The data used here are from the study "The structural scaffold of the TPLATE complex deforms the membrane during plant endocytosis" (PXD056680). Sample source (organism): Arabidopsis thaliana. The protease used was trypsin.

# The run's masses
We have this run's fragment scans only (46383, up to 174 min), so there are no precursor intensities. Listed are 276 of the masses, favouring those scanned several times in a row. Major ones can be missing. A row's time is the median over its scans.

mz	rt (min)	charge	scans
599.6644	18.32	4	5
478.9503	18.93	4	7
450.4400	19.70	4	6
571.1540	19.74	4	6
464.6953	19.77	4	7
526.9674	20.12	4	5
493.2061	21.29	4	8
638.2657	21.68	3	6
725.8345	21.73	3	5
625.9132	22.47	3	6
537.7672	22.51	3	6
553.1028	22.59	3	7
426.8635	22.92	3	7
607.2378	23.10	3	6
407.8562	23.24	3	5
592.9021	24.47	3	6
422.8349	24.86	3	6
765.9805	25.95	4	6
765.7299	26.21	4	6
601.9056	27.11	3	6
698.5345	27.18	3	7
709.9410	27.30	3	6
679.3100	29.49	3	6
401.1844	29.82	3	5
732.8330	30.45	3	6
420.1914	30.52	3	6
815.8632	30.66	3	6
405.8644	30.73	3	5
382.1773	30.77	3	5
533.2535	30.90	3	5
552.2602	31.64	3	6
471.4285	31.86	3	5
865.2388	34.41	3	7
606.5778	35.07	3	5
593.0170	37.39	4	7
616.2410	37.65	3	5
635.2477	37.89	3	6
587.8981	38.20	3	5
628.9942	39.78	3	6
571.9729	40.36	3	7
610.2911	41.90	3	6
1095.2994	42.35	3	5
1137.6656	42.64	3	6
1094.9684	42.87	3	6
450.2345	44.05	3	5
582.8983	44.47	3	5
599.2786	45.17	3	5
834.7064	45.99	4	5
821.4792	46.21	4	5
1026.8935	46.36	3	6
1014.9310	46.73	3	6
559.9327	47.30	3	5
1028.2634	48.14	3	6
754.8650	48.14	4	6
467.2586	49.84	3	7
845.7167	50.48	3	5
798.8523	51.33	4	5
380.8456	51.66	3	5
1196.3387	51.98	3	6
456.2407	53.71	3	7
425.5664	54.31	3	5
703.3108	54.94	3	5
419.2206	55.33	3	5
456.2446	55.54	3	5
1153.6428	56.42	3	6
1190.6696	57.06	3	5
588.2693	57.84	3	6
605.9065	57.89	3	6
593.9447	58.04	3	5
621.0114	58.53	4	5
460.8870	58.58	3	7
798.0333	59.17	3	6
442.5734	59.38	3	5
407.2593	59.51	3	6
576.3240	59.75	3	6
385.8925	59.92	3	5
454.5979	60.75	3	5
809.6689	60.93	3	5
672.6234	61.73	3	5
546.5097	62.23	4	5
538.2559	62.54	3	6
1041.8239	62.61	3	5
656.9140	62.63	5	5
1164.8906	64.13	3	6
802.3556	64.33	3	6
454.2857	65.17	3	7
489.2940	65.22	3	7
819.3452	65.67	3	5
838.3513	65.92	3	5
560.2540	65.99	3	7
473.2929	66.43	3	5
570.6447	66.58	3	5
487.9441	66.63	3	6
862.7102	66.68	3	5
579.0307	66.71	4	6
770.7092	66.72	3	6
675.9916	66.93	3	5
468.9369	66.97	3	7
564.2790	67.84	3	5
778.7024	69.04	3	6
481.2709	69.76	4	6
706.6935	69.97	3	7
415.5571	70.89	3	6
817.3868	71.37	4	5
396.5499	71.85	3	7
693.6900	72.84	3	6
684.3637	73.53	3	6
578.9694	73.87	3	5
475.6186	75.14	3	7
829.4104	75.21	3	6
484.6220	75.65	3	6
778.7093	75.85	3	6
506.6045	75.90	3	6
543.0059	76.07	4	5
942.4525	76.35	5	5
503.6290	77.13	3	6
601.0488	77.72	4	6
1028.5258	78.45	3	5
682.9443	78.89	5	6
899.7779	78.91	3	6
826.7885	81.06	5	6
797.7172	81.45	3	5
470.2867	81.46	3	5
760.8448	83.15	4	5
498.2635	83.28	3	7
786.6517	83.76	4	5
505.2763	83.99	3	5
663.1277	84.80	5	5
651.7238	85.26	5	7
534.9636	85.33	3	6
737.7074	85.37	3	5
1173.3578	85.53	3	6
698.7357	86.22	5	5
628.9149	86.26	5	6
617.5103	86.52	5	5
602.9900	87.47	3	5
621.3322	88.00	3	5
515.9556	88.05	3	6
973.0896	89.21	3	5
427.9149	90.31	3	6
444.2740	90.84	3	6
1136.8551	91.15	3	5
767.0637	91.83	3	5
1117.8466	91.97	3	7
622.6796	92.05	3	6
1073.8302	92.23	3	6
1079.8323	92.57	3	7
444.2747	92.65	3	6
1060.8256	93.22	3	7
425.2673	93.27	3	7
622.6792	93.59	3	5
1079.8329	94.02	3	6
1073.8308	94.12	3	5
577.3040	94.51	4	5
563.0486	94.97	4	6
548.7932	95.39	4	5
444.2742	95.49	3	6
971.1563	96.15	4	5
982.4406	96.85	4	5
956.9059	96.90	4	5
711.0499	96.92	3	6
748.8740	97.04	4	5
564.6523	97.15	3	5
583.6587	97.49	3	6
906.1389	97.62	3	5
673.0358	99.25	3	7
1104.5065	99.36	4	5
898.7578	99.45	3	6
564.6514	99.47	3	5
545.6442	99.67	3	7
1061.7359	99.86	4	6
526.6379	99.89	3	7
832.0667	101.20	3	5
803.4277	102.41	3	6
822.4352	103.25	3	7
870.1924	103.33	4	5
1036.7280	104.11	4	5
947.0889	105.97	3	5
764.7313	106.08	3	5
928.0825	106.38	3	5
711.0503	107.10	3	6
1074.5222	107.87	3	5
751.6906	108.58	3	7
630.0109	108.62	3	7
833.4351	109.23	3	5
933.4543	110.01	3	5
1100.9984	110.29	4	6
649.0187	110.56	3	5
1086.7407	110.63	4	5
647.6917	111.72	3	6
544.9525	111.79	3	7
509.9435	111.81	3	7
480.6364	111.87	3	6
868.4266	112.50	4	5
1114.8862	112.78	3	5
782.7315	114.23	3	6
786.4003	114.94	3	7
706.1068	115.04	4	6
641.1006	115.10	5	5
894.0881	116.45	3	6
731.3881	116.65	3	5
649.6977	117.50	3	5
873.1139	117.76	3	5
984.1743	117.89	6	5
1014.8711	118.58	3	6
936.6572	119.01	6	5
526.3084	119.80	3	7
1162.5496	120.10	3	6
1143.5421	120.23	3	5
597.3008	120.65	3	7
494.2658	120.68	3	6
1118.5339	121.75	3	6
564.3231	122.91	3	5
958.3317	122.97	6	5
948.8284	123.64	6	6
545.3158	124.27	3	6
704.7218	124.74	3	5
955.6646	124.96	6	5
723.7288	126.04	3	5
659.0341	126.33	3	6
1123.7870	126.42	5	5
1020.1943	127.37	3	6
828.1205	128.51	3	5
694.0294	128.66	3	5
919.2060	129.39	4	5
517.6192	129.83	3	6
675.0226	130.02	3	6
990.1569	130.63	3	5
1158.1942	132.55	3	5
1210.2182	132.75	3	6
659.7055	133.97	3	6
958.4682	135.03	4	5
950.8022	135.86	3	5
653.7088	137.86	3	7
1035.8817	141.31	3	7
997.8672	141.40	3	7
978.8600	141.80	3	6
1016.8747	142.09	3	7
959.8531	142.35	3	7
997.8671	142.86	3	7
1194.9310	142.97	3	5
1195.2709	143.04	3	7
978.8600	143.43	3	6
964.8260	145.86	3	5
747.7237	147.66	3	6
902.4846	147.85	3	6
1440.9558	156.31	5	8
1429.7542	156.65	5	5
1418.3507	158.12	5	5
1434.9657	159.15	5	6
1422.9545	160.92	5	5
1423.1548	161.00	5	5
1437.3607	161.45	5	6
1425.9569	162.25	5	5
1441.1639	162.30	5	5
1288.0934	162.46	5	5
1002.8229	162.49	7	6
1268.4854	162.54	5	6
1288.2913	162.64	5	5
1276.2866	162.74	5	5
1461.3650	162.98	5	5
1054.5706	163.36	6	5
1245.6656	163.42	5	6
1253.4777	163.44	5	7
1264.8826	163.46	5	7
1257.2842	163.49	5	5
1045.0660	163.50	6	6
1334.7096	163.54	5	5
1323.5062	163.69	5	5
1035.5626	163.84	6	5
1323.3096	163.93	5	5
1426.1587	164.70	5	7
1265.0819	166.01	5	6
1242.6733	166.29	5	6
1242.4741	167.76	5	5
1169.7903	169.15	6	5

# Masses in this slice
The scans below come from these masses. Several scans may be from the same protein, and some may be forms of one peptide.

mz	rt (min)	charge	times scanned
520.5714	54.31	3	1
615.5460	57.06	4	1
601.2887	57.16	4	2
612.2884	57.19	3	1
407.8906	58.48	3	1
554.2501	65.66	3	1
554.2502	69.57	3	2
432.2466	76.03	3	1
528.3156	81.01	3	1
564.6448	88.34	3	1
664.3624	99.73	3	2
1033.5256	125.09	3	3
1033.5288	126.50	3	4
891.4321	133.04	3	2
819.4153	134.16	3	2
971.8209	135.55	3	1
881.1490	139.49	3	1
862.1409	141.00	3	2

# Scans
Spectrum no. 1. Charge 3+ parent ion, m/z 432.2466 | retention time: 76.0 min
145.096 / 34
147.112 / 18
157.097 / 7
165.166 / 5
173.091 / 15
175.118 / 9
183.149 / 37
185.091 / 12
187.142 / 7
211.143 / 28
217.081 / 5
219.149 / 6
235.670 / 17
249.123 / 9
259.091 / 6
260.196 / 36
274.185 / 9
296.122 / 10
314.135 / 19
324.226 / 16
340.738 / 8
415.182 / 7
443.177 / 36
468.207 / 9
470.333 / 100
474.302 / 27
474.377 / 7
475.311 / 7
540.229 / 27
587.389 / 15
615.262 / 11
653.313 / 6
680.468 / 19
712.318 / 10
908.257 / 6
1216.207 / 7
Call: TAPSEEPIPILK
Est. probability: 99%
Peak identities: 147.112 y1 | 260.196 y2 | 187.142 y3^2+ | 470.333 y4 | 235.670 y4^2+ | 680.468 y6 | 340.738 y6^2+ | 173.091 b2 | 615.262 b6 | 712.318 b7 | 468.207 b5-18 | 145.096 a2 | 157.097 internal-PS-28 | 183.149 internal-PI-28 | 185.091 internal-PS | 211.143 internal-PI | 217.081 internal-SE | 259.091 internal-EE | 296.122 internal-PSE-18 | 314.135 internal-PSE | 324.226 internal-IPI | 443.177 internal-PSEE | 540.229 internal-PSEEP | 653.313 internal-PSEEPI

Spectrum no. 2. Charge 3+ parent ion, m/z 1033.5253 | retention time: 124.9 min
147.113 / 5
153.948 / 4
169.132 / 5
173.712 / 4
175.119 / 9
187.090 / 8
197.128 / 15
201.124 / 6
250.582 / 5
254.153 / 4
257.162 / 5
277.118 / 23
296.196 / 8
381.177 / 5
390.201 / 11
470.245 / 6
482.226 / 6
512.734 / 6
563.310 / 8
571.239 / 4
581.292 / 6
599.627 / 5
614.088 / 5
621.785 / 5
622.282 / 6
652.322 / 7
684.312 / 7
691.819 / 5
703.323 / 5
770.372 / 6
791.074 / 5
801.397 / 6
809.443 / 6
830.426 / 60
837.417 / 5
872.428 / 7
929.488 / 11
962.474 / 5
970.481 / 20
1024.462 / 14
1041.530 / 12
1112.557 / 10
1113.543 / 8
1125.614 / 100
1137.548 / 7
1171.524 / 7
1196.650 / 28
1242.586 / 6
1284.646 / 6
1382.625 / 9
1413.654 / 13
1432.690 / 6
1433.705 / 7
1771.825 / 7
Call: FELPPE[+57.0215]TVAAGDEFAASLAPVVPESEQLK
Est. probability: 40%
Peak identities: 147.113 y1 | 830.426 y7 | 929.488 y8 | 1125.614 y10 | 563.310 y10^2+ | 1196.650 y11 | 277.118 b2 | 390.201 b3 | 770.372 b6 | 970.481 b8 | 1041.530 b9 | 1112.557 b10 | 1413.654 b13 | 1771.825 b17-18 | 169.132 internal-PV-28 | 197.128 internal-PV | 201.124 internal-TV | 296.196 internal-PVV | 381.177 internal-PPE[+57.0215] | 482.226 internal-PPE[+57.0215]T | 571.239 internal-PESEQ | 581.292 internal-PPE[+57.0215]TV

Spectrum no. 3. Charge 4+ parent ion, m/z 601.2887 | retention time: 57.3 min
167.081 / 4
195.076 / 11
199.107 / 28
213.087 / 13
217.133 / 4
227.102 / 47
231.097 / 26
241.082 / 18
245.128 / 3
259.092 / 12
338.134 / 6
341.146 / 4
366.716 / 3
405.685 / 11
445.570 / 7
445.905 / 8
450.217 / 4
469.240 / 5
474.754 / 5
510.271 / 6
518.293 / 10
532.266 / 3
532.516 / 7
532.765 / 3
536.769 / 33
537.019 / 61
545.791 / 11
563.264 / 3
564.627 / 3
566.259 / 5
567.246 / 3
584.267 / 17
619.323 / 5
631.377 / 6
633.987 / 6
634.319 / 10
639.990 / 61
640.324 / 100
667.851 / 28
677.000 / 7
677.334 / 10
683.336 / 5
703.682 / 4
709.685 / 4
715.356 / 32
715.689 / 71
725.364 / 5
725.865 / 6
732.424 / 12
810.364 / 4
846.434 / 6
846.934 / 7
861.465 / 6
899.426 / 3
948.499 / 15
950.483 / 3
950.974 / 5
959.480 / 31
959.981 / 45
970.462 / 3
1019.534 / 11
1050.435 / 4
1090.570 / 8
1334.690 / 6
Call: EEPEPENKDPFAASETINKEK
Est. probability: 99%
Peak identities: 518.293 y4 | 631.377 y5 | 732.424 y6 | 366.716 y6^2+ | 861.465 y7 | 948.499 y8 | 474.754 y8^2+ | 1019.534 y9 | 510.271 y9^2+ | 1090.570 y10 | 545.791 y10^2+ | 619.323 y11^2+ | 1334.690 y12 | 667.851 y12^2+ | 445.570 y12^3+ | 725.364 y13^2+ | 846.434 y15^2+ | 564.627 y15^3+ | 959.480 y17^2+ | 639.990 y17^3+ | 715.356 y19^3+ | 536.769 y19^4+ | 259.092 b2 | 950.483 y17-18^2+ | 950.974 y17-17^2+ | 241.082 b2-18 | 338.134 b3-18 | 1050.435 b9-18 | 231.097 a2 | 341.146 internal-PEN | 469.240 internal-PENK | 584.267 internal-PENKD | 445.905 y12^3+ isotope | 537.019 y19^4+ isotope | 640.324 y17^3+ isotope | 715.689 y19^3+ isotope | 725.865 y13^2+ isotope | 846.934 y15^2+ isotope | 959.981 y17^2+ isotope

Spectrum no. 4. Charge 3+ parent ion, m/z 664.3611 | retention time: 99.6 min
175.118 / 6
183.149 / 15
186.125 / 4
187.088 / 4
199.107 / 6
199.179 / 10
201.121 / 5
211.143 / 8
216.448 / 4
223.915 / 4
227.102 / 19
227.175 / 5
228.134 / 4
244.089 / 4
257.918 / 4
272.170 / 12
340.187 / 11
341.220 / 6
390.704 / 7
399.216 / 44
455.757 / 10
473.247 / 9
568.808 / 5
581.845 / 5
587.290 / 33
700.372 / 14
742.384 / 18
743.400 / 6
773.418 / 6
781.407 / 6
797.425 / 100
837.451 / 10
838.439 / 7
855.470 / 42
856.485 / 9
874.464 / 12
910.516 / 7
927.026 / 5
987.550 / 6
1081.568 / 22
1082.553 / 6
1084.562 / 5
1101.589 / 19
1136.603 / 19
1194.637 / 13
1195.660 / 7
Call: [+57.0215]-ELKWQIPEIPLNGSPGR
Est. probability: 35%
Other possibilities: E[+57.0215]LKWQIPEIPLNGSPGR, 20%; ELK[+57.0215]WQIPEIPLNGSPGR, 10%
Peak identities for the first candidate: 175.118 y1 | 473.247 y5 | 587.290 y6 | 700.372 y7 | 797.425 y8 | 399.216 y8^2+ | 910.516 y9 | 455.757 y9^2+ | 1136.603 y11 | 568.808 y11^2+ | 742.384 b5 | 855.470 b6 | 1081.568 b8 | 1194.637 b9 | 390.704 y8-17^2+ | 773.418 y14-18^2+ | 837.451 b6-18 | 838.439 b6-17 | 183.149 internal-IP-28 | 199.107 internal-PE-28 | 211.143 internal-IP | 227.102 internal-PE | 228.134 internal-LN | 340.187 internal-IPE

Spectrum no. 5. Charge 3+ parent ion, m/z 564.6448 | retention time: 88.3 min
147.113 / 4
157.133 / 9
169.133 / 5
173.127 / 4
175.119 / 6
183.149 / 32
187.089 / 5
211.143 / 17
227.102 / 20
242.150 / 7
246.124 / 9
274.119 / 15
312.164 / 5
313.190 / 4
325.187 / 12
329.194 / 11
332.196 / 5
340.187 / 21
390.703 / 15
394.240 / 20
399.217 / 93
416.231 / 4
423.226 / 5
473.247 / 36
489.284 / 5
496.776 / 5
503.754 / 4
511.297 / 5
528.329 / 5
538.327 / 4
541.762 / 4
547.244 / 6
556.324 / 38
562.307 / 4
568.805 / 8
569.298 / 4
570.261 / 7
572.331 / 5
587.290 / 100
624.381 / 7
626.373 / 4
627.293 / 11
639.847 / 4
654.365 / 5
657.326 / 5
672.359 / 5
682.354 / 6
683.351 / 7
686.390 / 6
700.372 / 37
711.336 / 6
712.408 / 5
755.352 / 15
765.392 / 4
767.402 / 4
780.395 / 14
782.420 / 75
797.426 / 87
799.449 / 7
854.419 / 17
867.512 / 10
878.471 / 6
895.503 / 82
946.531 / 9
Call: KWQIPEIPLNGSPGR
Est. probability: 99%
Peak identities: 175.119 y1 | 329.194 y3 | 473.247 y5 | 587.290 y6 | 700.372 y7 | 797.426 y8 | 399.217 y8^2+ | 568.805 y11^2+ | 556.324 b4 | 782.420 b6 | 895.503 b7 | 312.164 y3-17 | 570.261 y6-17 | 683.351 y7-17 | 780.395 y8-17 | 390.703 y8-17^2+ | 765.392 b6-17 | 878.471 b7-17 | 528.329 a4 | 867.512 a7 | 183.149 internal-IP-28 | 211.143 internal-IP | 227.102 internal-PE | 242.150 internal-QI | 325.187 internal-PLN | 340.187 internal-IPE

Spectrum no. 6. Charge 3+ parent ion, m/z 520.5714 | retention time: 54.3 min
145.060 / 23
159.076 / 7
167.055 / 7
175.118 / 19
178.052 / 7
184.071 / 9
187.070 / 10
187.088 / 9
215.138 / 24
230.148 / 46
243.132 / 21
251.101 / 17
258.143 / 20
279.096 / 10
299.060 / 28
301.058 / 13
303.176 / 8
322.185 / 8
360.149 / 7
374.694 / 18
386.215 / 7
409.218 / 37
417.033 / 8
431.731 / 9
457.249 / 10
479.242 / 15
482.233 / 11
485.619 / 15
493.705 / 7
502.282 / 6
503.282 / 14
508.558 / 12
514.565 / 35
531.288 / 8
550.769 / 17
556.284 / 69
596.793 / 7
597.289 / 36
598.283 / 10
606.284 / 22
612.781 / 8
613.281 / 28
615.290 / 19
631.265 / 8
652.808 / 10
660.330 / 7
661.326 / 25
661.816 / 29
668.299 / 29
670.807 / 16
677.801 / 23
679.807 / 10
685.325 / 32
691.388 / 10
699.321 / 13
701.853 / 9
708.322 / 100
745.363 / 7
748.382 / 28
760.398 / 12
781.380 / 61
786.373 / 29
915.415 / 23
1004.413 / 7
Call: GSGEEK[+57.0215]ETEFSFR
Est. probability: 70%
Other possibilities: GSGEE[+57.0215]KETEFSFR, 10%; GSGEEKE[+57.0215]TEFSFR, 5%
Peak identities for the first candidate: 175.118 y1 | 322.185 y2 | 409.218 y3 | 556.284 y4 | 685.325 y5 | 786.373 y6 | 915.415 y7 | 550.769 y8^2+ | 615.290 y9^2+ | 679.807 y10^2+ | 708.322 y11^2+ | 145.060 b2 | 1004.413 b9 | 668.299 y5-17 | 606.284 y9-18^2+ | 670.807 y10-18^2+ | 699.321 y11-18^2+ | 184.071 b3-18 | 493.705 b9-18^2+ | 514.565 p-18^3+ | 159.076 internal-GE-28 | 187.070 internal-GE

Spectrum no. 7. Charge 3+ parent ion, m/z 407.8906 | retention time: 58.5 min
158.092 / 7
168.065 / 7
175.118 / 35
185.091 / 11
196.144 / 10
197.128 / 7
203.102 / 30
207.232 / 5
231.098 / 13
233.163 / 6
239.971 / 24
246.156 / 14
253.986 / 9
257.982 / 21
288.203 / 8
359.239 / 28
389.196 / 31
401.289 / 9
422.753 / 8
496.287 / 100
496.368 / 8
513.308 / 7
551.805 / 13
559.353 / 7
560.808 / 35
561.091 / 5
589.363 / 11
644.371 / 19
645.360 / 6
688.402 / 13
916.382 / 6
Call: TEFRESLLAR
Est. probability: 99%
Peak identities: 175.118 y1 | 246.156 y2 | 359.239 y3 | 559.353 y5 | 688.402 y6 | 422.753 y7^2+ | 496.287 y8^2+ | 560.808 y9^2+ | 231.098 b2 | 158.092 y1-17 | 551.805 y9-18^2+ | 203.102 a2

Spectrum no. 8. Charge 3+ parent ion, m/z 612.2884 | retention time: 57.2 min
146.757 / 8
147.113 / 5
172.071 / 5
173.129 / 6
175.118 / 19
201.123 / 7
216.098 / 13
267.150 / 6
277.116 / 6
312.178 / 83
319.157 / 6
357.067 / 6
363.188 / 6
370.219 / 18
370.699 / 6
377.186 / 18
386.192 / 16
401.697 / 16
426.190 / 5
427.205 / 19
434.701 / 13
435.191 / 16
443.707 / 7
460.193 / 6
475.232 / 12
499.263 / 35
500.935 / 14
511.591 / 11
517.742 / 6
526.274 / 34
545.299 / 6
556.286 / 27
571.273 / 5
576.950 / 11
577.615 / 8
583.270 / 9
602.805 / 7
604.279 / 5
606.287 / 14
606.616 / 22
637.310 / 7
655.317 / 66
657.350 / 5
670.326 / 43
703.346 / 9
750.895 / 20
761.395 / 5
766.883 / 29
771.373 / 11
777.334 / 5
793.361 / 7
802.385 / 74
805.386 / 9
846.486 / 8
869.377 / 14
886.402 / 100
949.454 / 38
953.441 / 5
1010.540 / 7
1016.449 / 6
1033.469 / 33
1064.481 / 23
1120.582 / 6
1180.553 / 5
Call: RAAAEGNTDFFEVDHR
Est. probability: 99%
Peak identities: 175.118 y1 | 312.178 y2 | 427.205 y3 | 526.274 y4 | 655.317 y5 | 802.385 y6 | 401.697 y6^2+ | 949.454 y7 | 475.232 y7^2+ | 1064.481 y8 | 583.270 y9^2+ | 370.219 b4 | 499.263 b5 | 556.286 b6 | 670.326 b7 | 771.373 b8 | 386.192 b8^2+ | 886.402 b9 | 443.707 b9^2+ | 1033.469 b10 | 1180.553 b11 | 637.310 y5-18 | 319.157 y5-18^2+ | 377.186 b8-18^2+ | 869.377 b9-17 | 434.701 b9-18^2+ | 435.191 b9-17^2+ | 1016.449 b10-17 | 606.287 p-18^3+ | 606.616 p-17^3+ | 172.071 internal-GN | 216.098 internal-NT

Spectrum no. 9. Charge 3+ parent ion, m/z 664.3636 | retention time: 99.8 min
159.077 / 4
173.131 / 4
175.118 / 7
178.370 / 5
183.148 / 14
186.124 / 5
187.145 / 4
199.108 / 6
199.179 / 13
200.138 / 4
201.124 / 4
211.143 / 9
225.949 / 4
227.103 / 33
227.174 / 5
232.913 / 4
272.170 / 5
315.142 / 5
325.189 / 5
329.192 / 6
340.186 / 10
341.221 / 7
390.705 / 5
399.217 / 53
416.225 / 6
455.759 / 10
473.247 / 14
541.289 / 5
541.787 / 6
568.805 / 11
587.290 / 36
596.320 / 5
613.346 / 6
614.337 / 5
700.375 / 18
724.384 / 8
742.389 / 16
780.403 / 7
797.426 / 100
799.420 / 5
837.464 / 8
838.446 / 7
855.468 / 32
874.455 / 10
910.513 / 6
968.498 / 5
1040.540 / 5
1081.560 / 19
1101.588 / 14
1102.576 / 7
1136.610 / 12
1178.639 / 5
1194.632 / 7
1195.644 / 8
Call: [+57.0215]-ELKWQIPEIPLNGSPGR
Est. probability: 30%
Other possibilities: E[+57.0215]LKWQIPEIPLNGSPGR, 25%; ELK[+57.0215]WQIPEIPLNGSPGR, 15%
Peak identities for the first candidate: 175.118 y1 | 329.192 y3 | 416.225 y4 | 473.247 y5 | 587.290 y6 | 700.375 y7 | 797.426 y8 | 399.217 y8^2+ | 910.513 y9 | 455.759 y9^2+ | 1136.610 y11 | 568.805 y11^2+ | 614.337 b4 | 742.389 b5 | 855.468 b6 | 1081.560 b8 | 541.289 b8^2+ | 1194.632 b9 | 780.403 y8-17 | 390.705 y8-17^2+ | 596.320 b4-18 | 724.384 b5-18 | 837.464 b6-18 | 838.446 b6-17 | 159.077 a1 | 183.148 internal-IP-28 | 199.108 internal-PE-28 | 211.143 internal-IP | 227.103 internal-PE | 325.189 internal-PLN | 340.186 internal-IPE | 541.787 b8^2+ isotope | 1195.644 b9 isotope

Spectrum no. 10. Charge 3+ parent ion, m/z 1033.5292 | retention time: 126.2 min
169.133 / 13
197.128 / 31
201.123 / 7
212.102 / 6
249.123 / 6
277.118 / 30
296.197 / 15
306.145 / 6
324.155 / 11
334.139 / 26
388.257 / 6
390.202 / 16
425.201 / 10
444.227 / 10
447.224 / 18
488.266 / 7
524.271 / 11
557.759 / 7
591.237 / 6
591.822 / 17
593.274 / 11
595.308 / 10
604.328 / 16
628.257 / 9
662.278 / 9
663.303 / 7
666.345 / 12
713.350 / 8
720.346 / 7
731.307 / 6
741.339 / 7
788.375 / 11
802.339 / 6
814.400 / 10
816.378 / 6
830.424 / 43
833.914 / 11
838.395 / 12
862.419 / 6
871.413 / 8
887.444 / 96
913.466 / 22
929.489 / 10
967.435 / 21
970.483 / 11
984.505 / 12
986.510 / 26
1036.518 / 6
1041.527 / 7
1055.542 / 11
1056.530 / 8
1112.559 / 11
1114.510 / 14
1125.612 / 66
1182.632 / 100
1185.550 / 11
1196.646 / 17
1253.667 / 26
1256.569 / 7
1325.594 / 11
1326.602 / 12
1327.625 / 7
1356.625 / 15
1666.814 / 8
Call: FELPPETVAAGDEFAASLAPVVPE[+57.0215]SEQLK
Est. probability: 70%
Peak identities: 388.257 y3 | 604.328 y5 | 887.444 y7 | 444.227 y7^2+ | 986.510 y8 | 1182.632 y10 | 591.822 y10^2+ | 1253.667 y11 | 277.118 b2 | 390.202 b3 | 713.350 b6 | 814.400 b7 | 913.466 b8 | 984.505 b9 | 1055.542 b10 | 1112.559 b11 | 1356.625 b13 | 249.123 a2 | 169.133 internal-PV-28 | 197.128 internal-PV | 201.123 internal-TV | 296.197 internal-PVV | 306.145 internal-PPE-18 | 324.155 internal-PPE | 425.201 internal-PPET | 524.271 internal-PPETV | 595.308 internal-PPETVA | 628.257 internal-PE[+57.0215]SEQ | 666.345 internal-PVVPE[+57.0215]S | 741.339 internal-PE[+57.0215]SEQL

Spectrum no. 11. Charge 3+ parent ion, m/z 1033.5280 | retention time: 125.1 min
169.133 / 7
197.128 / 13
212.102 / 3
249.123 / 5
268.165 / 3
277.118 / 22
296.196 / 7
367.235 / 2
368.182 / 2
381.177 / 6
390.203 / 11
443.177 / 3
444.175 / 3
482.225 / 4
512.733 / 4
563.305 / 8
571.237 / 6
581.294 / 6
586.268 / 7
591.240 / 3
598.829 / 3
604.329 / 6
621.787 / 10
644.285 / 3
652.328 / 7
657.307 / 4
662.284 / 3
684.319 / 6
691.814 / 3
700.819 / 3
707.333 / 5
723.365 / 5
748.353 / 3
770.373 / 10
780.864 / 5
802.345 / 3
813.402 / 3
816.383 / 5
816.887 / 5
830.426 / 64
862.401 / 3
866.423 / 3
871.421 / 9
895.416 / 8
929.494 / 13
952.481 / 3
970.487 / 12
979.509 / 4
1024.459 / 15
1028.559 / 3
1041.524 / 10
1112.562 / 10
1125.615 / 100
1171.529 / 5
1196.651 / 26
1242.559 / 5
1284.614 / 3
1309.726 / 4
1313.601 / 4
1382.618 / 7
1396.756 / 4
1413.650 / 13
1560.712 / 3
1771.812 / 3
Call: FELPPE[+57.0215]TVAAGDEFAASLAPVVPESEQLK
Est. probability: 70%
Peak identities: 604.329 y5 | 830.426 y7 | 929.494 y8 | 1028.559 y9 | 1125.615 y10 | 563.305 y10^2+ | 1196.651 y11 | 598.829 y11^2+ | 1309.726 y12 | 1396.756 y13 | 277.118 b2 | 390.203 b3 | 770.373 b6 | 871.421 b7 | 970.487 b8 | 1041.524 b9 | 1112.562 b10 | 1284.614 b12 | 1413.650 b13 | 1560.712 b14 | 813.402 y7-17 | 952.481 b8-18 | 1771.812 b17-18 | 249.123 a2 | 169.133 internal-PV-28 | 197.128 internal-PV | 268.165 internal-APV | 296.196 internal-PVV | 367.235 internal-APVV | 381.177 internal-PPE[+57.0215] | 443.177 internal-PESE | 482.225 internal-PPE[+57.0215]T | 571.237 internal-PESEQ | 581.294 internal-PPE[+57.0215]TV | 652.328 internal-PPE[+57.0215]TVA | 684.319 internal-PESEQL

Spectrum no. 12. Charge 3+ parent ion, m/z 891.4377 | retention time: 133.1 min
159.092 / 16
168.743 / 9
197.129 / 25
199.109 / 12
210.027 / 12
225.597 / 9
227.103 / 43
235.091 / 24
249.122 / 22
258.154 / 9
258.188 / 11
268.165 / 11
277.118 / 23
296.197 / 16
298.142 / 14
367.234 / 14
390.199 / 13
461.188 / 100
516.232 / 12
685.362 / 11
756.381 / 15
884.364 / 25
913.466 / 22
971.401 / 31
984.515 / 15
Call: FELPPETVAAGDEFAASLAPVVPESE
Est. probability: 90%
Peak identities: 235.091 y2 | 461.188 y4 | 756.381 y7 | 277.118 b2 | 390.199 b3 | 913.466 b8 | 984.515 b9 | 249.122 a2 | 197.129 internal-PV | 199.109 internal-PE-28 | 227.103 internal-PE | 268.165 internal-APV | 296.197 internal-PVV | 367.234 internal-APVV

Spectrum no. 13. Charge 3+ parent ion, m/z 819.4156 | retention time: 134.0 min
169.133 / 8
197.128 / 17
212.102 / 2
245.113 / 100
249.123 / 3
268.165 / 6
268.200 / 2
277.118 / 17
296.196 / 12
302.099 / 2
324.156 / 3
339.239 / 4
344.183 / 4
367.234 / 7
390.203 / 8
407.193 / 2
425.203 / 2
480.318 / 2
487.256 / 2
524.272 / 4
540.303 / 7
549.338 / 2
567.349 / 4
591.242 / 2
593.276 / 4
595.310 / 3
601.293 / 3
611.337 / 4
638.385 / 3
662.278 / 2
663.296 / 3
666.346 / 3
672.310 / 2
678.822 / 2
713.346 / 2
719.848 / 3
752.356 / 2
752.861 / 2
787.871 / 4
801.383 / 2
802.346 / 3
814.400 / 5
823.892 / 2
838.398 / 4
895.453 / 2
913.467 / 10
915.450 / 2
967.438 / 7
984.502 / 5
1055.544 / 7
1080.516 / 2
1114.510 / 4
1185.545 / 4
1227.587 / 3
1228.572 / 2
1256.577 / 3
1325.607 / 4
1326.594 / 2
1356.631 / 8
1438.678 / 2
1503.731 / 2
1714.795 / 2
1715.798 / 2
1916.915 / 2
Against scan 12, this peptide measures about 216.07 Da lighter. Recurring here: that scan's b2, b3, b8 and b9. Shifted by that mass: that scan's y7 to 540.303 (y5 here).
Call: FELPPETVAAGDEFAASLAPVVPE
Est. probability: 99%
Peak identities: 245.113 y2 | 344.183 y3 | 540.303 y5 | 611.337 y6 | 277.118 b2 | 390.203 b3 | 487.256 b4 | 713.346 b6 | 814.400 b7 | 913.467 b8 | 984.502 b9 | 1055.544 b10 | 1227.587 b12 | 1356.631 b13 | 1916.915 b19 | 895.453 b8-18 | 1714.795 b17-18 | 249.123 a2 | 169.133 internal-PV-28 | 197.128 internal-PV | 268.165 internal-APV | 296.196 internal-PVV | 302.099 internal-GDE | 324.156 internal-PPE | 367.234 internal-APVV | 425.203 internal-PPET | 524.272 internal-PPETV | 595.310 internal-PPETVA | 1715.798 b17-18 isotope

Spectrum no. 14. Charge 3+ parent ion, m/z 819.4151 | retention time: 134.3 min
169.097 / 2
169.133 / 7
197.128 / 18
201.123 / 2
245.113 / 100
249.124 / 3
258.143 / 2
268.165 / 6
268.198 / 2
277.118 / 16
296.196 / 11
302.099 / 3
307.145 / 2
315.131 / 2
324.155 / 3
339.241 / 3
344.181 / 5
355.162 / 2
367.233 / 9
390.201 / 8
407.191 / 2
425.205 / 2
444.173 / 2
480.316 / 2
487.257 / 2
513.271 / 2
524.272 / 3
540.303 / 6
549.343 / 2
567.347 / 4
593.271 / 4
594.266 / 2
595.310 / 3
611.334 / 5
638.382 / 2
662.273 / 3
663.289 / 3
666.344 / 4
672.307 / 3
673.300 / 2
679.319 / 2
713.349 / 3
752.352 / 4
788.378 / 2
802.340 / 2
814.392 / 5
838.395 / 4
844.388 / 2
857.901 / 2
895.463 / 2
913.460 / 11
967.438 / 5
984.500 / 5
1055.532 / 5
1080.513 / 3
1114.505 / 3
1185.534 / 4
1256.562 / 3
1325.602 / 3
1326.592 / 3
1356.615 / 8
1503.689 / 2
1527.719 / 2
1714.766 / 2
The same precursor as scan 13 and at about the same time. The peaks in common include scan 13's b8, b9, b10, b13, y2, y3, y5 and y6.
Call: FELPPETVAAGDEFAASLAPVVPE
Est. probability: 99%
Peak identities: 245.113 y2 | 344.181 y3 | 540.303 y5 | 611.334 y6 | 277.118 b2 | 390.201 b3 | 487.257 b4 | 713.349 b6 | 814.392 b7 | 913.460 b8 | 984.500 b9 | 1055.532 b10 | 1356.615 b13 | 1503.689 b14 | 895.463 b8-18 | 1714.766 b17-18 | 249.124 a2 | 169.097 internal-AP | 169.133 internal-PV-28 | 197.128 internal-PV | 201.123 internal-TV | 268.165 internal-APV | 296.196 internal-PVV | 302.099 internal-GDE | 315.131 internal-AAGD | 324.155 internal-PPE | 367.233 internal-APVV | 425.205 internal-PPET | 524.272 internal-PPETV | 595.310 internal-PPETVA

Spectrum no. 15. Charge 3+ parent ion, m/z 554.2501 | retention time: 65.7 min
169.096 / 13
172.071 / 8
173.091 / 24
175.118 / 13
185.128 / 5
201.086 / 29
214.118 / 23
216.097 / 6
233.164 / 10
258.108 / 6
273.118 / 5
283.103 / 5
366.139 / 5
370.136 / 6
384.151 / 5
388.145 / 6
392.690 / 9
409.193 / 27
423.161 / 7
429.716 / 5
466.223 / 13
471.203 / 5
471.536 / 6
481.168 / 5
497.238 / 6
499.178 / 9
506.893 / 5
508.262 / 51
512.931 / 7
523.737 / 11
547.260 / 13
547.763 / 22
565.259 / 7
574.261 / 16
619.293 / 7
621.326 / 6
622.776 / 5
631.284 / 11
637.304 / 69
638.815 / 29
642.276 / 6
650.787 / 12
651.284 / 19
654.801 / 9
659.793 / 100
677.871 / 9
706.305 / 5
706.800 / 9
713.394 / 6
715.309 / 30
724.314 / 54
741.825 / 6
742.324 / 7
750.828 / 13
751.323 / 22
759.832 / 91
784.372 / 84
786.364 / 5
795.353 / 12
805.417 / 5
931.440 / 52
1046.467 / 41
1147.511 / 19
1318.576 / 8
Call: AAAEGNTDFFEVD[-18.0106]HR
Est. probability: 85%
Peak identities: 175.118 y1 | 409.193 y3 | 508.262 y4 | 637.304 y5 | 784.372 y6 | 392.690 y6^2+ | 931.440 y7 | 466.223 y7^2+ | 1046.467 y8 | 523.737 y8^2+ | 1147.511 y9 | 574.261 y9^2+ | 631.284 y10^2+ | 1318.576 y11 | 659.793 y11^2+ | 724.314 y12^2+ | 759.832 y13^2+ | 506.893 y13^3+ | 795.353 y14^2+ | 214.118 b3 | 619.293 y5-18 | 565.259 y9-18^2+ | 650.787 y11-18^2+ | 651.284 y11-17^2+ | 715.309 y12-18^2+ | 750.828 y13-18^2+ | 751.323 y13-17^2+ | 172.071 internal-GN | 173.091 internal-AE-28 | 201.086 internal-AE | 216.097 internal-NT | 258.108 internal-AEG | 273.118 internal-GNT | 388.145 internal-GNTD

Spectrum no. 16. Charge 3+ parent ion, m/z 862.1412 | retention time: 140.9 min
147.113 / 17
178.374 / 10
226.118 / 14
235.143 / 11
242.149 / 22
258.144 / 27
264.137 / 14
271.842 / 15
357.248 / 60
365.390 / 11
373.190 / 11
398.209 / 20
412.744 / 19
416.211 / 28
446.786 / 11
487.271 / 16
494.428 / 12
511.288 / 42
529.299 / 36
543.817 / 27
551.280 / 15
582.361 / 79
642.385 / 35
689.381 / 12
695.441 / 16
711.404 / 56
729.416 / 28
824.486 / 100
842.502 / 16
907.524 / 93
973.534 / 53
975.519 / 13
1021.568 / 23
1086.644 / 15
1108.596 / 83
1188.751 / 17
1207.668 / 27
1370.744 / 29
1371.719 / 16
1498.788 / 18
Call: [+57.0215]-ISGTLLSLMIQYVSNPDLPQPLK
Est. probability: 60%
Peak identities: 147.113 y1 | 357.248 y3 | 582.361 y5 | 695.441 y6 | 907.524 y8 | 1021.568 y9 | 511.288 y9^2+ | 1108.596 y10 | 1207.668 y11 | 1370.744 y12 | 1498.788 y13 | 258.144 b2 | 416.211 b4 | 529.299 b5 | 642.385 b6 | 729.416 b7 | 842.502 b8 | 973.534 b9 | 398.209 b4-18 | 711.404 b7-18 | 824.486 b8-18 | 226.118 internal-PQ | 242.149 internal-IQ | 373.190 internal-MIQ | 551.280 internal-PDLPQ

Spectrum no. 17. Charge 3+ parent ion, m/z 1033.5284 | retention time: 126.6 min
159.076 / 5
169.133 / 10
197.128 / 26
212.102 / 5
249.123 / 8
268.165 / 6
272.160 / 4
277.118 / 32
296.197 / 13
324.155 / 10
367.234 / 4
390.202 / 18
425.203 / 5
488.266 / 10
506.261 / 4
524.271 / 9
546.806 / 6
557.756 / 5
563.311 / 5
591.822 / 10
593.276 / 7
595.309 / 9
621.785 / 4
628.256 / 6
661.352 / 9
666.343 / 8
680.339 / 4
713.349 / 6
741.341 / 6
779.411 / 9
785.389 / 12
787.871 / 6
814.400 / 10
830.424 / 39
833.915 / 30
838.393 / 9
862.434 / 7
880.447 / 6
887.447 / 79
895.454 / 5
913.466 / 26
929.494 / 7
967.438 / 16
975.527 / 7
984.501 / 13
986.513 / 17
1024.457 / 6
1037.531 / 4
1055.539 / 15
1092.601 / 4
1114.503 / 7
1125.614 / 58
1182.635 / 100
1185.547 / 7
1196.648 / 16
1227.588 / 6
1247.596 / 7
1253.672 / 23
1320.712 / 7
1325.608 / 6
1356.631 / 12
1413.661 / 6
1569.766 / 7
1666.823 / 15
Compared with scan 12, the neutral mass is about 426.27 Da heavier. Recurring here: scan 12's b2, b3, b8 and b9. Moved by the same mass: that scan's y2 to 661.352 (y5 here), y4 to 887.447 (y7 here), y7 to 1182.635 (y10 here).
Call: FELPPETVAAGDEFAASLAPVVPESE[+57.0215]QLK
Est. probability: 65%
Peak identities: 661.352 y5 | 887.447 y7 | 986.513 y8 | 1182.635 y10 | 591.822 y10^2+ | 1253.672 y11 | 277.118 b2 | 390.202 b3 | 713.349 b6 | 814.400 b7 | 913.466 b8 | 984.501 b9 | 1055.539 b10 | 1227.588 b12 | 1356.631 b13 | 895.454 b8-18 | 1037.531 b10-18 | 249.123 a2 | 159.076 internal-AS | 169.133 internal-PV-28 | 197.128 internal-PV | 268.165 internal-APV | 272.160 internal-TVA | 296.197 internal-PVV | 324.155 internal-PPE | 367.234 internal-APVV | 425.203 internal-PPET | 524.271 internal-PPETV | 595.309 internal-PPETVA | 628.256 internal-PESE[+57.0215]Q | 741.341 internal-PESE[+57.0215]QL

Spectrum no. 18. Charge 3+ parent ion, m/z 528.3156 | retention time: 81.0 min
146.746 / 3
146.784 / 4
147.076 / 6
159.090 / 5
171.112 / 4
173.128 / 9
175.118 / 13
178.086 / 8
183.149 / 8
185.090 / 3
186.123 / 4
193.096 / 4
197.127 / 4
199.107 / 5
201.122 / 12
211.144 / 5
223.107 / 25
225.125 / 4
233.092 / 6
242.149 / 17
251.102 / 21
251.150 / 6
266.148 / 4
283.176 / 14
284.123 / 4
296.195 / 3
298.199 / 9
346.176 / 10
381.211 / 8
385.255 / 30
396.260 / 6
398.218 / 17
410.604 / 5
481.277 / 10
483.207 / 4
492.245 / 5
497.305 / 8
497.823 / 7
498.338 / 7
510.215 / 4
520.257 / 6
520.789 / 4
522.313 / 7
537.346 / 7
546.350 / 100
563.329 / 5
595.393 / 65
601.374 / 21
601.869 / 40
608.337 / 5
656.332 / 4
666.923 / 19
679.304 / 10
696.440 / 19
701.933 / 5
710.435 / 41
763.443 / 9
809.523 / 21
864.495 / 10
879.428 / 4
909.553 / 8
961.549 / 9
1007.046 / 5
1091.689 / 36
Call: YSLQPK[+57.0215]LTPLPLR
Est. probability: 90%
Peak identities: 175.118 y1 | 385.255 y3 | 498.338 y4 | 595.393 y5 | 298.199 y5^2+ | 696.440 y6 | 809.523 y7 | 497.823 y8^2+ | 1091.689 y9 | 546.350 y9^2+ | 666.923 y11^2+ | 710.435 y12^2+ | 251.102 b2 | 492.245 b4 | 396.260 y7-18^2+ | 537.346 y9-18^2+ | 601.374 y10-18^2+ | 601.869 y10-17^2+ | 233.092 b2-18 | 346.176 b3-18 | 223.107 a2 | 522.313 p-18^3+ | 171.112 internal-TP-28 | 173.128 internal-SL-28 | 183.149 internal-PL-28 | 199.107 internal-TP | 201.122 internal-SL | 211.144 internal-PL | 242.149 internal-LQ | 283.176 internal-PK[+57.0215] | 497.305 internal-PK[+57.0215]LT

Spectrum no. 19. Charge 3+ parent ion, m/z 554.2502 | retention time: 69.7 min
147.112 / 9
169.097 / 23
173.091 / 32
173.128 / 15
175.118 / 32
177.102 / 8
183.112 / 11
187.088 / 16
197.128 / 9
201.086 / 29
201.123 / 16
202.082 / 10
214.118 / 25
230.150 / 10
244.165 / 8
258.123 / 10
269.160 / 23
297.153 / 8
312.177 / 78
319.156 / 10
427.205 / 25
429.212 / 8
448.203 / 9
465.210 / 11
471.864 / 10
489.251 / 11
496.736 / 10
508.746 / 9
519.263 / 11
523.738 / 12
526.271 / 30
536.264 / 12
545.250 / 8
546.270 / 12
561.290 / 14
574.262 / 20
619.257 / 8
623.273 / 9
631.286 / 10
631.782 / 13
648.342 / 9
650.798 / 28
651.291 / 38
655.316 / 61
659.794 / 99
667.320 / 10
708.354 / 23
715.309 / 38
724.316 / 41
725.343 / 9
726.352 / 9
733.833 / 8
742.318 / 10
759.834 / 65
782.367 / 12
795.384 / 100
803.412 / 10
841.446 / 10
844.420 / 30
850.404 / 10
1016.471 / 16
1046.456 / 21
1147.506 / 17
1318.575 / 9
The same precursor as scan 15, but 4 min later. A modification may sit on another residue here, which would move the fragments between the two sites. Shared peaks include that scan's y8^2+, y9, y9^2+, y10^2+, y11, y11^2+, y12^2+ and y13^2+.
Call: AAAEGNTD[-18.0106]FFEVDHR
Est. probability: 85%
Peak identities: 175.118 y1 | 312.177 y2 | 427.205 y3 | 526.271 y4 | 655.316 y5 | 523.738 y8^2+ | 1147.506 y9 | 574.262 y9^2+ | 631.286 y10^2+ | 1318.575 y11 | 659.794 y11^2+ | 724.316 y12^2+ | 759.834 y13^2+ | 214.118 b3 | 319.156 y5-18^2+ | 715.309 y12-18^2+ | 173.091 internal-AE-28 | 201.086 internal-AE | 631.782 y10^2+ isotope

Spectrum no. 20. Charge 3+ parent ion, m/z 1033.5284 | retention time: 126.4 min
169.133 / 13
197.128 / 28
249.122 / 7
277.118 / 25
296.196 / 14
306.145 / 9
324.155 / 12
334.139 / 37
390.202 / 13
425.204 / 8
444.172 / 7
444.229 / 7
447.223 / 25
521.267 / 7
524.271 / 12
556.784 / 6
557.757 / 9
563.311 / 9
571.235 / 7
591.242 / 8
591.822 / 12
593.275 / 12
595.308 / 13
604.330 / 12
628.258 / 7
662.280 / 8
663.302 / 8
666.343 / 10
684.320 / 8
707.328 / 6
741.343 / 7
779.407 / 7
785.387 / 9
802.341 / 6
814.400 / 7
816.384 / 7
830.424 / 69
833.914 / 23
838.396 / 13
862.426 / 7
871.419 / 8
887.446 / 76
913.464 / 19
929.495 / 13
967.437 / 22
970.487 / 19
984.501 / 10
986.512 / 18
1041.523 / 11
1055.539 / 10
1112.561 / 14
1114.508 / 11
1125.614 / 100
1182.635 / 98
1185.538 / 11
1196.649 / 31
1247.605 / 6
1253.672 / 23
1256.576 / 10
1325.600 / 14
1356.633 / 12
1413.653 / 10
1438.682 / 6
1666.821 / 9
Call: [+57.0215]-FELPPETVAAGDEFAASLAPVVPESEQLK
Est. probability: 15%
Other possibilities: FE[+57.0215]LPPETVAAGDEFAASLAPVVPESEQLK, 10%; FELPPE[+57.0215]TVAAGDEFAASLAPVVPESEQLK, 5%
Peak identities for the first candidate: 604.330 y5 | 830.424 y7 | 929.495 y8 | 1125.614 y10 | 563.311 y10^2+ | 1196.649 y11 | 334.139 b2 | 447.223 b3 | 871.419 b7 | 970.487 b8 | 1041.523 b9 | 1112.561 b10 | 1413.653 b13 | 306.145 a2 | 296.196 internal-PVV | 324.155 internal-PPE | 425.204 internal-PPET | 524.271 internal-PPETV | 571.235 internal-PESEQ | 595.308 internal-PPETVA | 684.320 internal-PESEQL

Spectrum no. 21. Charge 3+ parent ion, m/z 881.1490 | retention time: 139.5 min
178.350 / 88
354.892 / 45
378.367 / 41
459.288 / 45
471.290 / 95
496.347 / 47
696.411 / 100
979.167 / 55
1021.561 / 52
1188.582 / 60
Call: ISGTLLSLMIQYVSNPDLPQPLKN
Est. probability: 60%
Peak identities: 471.290 y4 | 696.411 y6 | 1021.561 y9

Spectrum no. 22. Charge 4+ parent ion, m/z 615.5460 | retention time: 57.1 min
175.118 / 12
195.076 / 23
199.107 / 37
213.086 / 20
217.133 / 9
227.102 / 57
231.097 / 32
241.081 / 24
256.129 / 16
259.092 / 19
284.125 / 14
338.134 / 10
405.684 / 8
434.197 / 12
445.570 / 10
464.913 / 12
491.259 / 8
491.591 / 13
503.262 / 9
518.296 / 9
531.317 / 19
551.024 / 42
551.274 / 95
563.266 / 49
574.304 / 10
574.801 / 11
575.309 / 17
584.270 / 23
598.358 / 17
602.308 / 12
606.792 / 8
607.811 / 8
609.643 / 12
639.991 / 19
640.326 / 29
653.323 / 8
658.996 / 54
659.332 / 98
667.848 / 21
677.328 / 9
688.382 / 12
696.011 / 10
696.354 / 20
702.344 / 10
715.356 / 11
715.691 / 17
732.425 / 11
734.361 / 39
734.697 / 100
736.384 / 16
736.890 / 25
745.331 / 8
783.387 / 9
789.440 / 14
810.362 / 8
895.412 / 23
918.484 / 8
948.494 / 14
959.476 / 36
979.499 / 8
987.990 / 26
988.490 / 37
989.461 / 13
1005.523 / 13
Call: EEPEPENKDPFAASETINKE[+57.0215]K
Est. probability: 15%
Other possibilities: EEPEPENKDPFAASE[+57.0215]TINKEK, 10%; EEPEPENKDPFAASETINK[+57.0215]EK, 10%
Peak identities for the first candidate: 575.309 y4 | 789.440 y6 | 918.484 y7 | 1005.523 y8 | 503.262 y8^2+ | 574.304 y10^2+ | 696.354 y12^2+ | 987.990 y17^2+ | 658.996 y17^3+ | 734.361 y19^3+ | 551.024 y19^4+ | 259.092 b2 | 988.490 y8-17 | 241.081 b2-18 | 338.134 b3-18 | 231.097 a2 | 584.270 internal-PENKD | 551.274 y19^4+ isotope | 574.801 y10^2+ isotope | 659.332 y17^3+ isotope | 734.697 y19^3+ isotope

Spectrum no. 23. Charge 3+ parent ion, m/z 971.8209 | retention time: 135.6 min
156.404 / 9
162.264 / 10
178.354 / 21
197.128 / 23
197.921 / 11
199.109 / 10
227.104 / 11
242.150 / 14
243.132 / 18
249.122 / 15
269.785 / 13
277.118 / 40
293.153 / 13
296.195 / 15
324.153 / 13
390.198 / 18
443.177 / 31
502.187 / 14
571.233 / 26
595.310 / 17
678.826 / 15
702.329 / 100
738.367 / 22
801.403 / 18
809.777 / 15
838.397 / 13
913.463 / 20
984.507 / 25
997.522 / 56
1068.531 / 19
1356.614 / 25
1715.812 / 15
Compared with scan 12, the neutral mass is about 241.15 Da heavier. Shared peaks include scan 12's b2, b3, b8 and b9. Moved by the same mass: scan 12's y4 to 702.329 (y6 here), y7 to 997.522 (y9 here).
Call: FELPPETVAAGDEFAASLAPVVPESEQL
Est. probability: 90%
Peak identities: 702.329 y6 | 801.403 y7 | 997.522 y9 | 277.118 b2 | 390.198 b3 | 913.463 b8 | 984.507 b9 | 1356.614 b13 | 242.150 y2-18 | 243.132 y2-17 | 249.122 a2 | 197.128 internal-PV | 199.109 internal-PE-28 | 227.104 internal-PE | 296.195 internal-PVV | 324.153 internal-PPE | 443.177 internal-PESE | 571.233 internal-PESEQ | 595.310 internal-PPETVA

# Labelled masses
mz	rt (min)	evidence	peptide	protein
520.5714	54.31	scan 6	GSGEEK[+57.0215]ETEFSFR (site uncertain)	hypothetical protein (A0A178UDG0)
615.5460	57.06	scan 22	EEPEPENKDPFAASETINKE[+57.0215]K (only a guess)	hypothetical protein (A0A178UDG0), if the peptide is right
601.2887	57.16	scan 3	EEPEPENKDPFAASETINKEK	hypothetical protein (A0A178UDG0)
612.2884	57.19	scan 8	RAAAEGNTDFFEVDHR	hypothetical protein (A0A178UDG0)
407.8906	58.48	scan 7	TEFRESLLAR	hypothetical protein (A0A178UDG0)
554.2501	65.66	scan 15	AAAEGNTDFFEVD[-18.0106]HR	hypothetical protein (A0A178UDG0)
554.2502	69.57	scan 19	AAAEGNTD[-18.0106]FFEVDHR	hypothetical protein (A0A178UDG0)
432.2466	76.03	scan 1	TAPSEEPIPILK	hypothetical protein (A0A178UDG0)
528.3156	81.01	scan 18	YSLQPK[+57.0215]LTPLPLR	hypothetical protein (A0A178UDG0)
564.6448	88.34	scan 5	KWQIPEIPLNGSPGR	hypothetical protein (A0A178UDG0)
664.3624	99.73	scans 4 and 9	[+57.0215]-ELKWQIPEIPLNGSPGR (only a guess)	hypothetical protein (A0A178UDG0), if the peptide is right
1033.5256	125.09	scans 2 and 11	FELPPE[+57.0215]TVAAGDEFAASLAPVVPESEQLK (uncertain)	hypothetical protein (A0A178UDG0), if the peptide is right
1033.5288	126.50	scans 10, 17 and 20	FELPPETVAAGDEFAASLAPVVPE[+57.0215]SEQLK (uncertain)	hypothetical protein (A0A178UDG0), if the peptide is right
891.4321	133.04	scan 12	FELPPETVAAGDEFAASLAPVVPESE	hypothetical protein (A0A178UDG0)
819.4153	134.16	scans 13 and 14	FELPPETVAAGDEFAASLAPVVPE	hypothetical protein (A0A178UDG0)
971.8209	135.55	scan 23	FELPPETVAAGDEFAASLAPVVPESEQL	hypothetical protein (A0A178UDG0)
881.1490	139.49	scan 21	ISGTLLSLMIQYVSNPDLPQPLKN (uncertain)	hypothetical protein (A0A178UDG0), if the peptide is right
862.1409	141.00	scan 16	[+57.0215]-ISGTLLSLMIQYVSNPDLPQPLK (uncertain)	hypothetical protein (A0A178UDG0), if the peptide is right

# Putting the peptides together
- Scans 1, 3, 5, 6, 7, 8, 12, 13, 14, 15, 18, 19 and 23: 11 peptides of hypothetical protein (AXX17_At5g56720, A0A178UDG0). These scans cover residues 234-261, 263-283, 420-429, 445-457, 486-510, 570-584 and 622-637 of its 646 residues. Scans 2, 4, 9, 10, 11, 16, 17, 20, 21 and 22 may belong here too.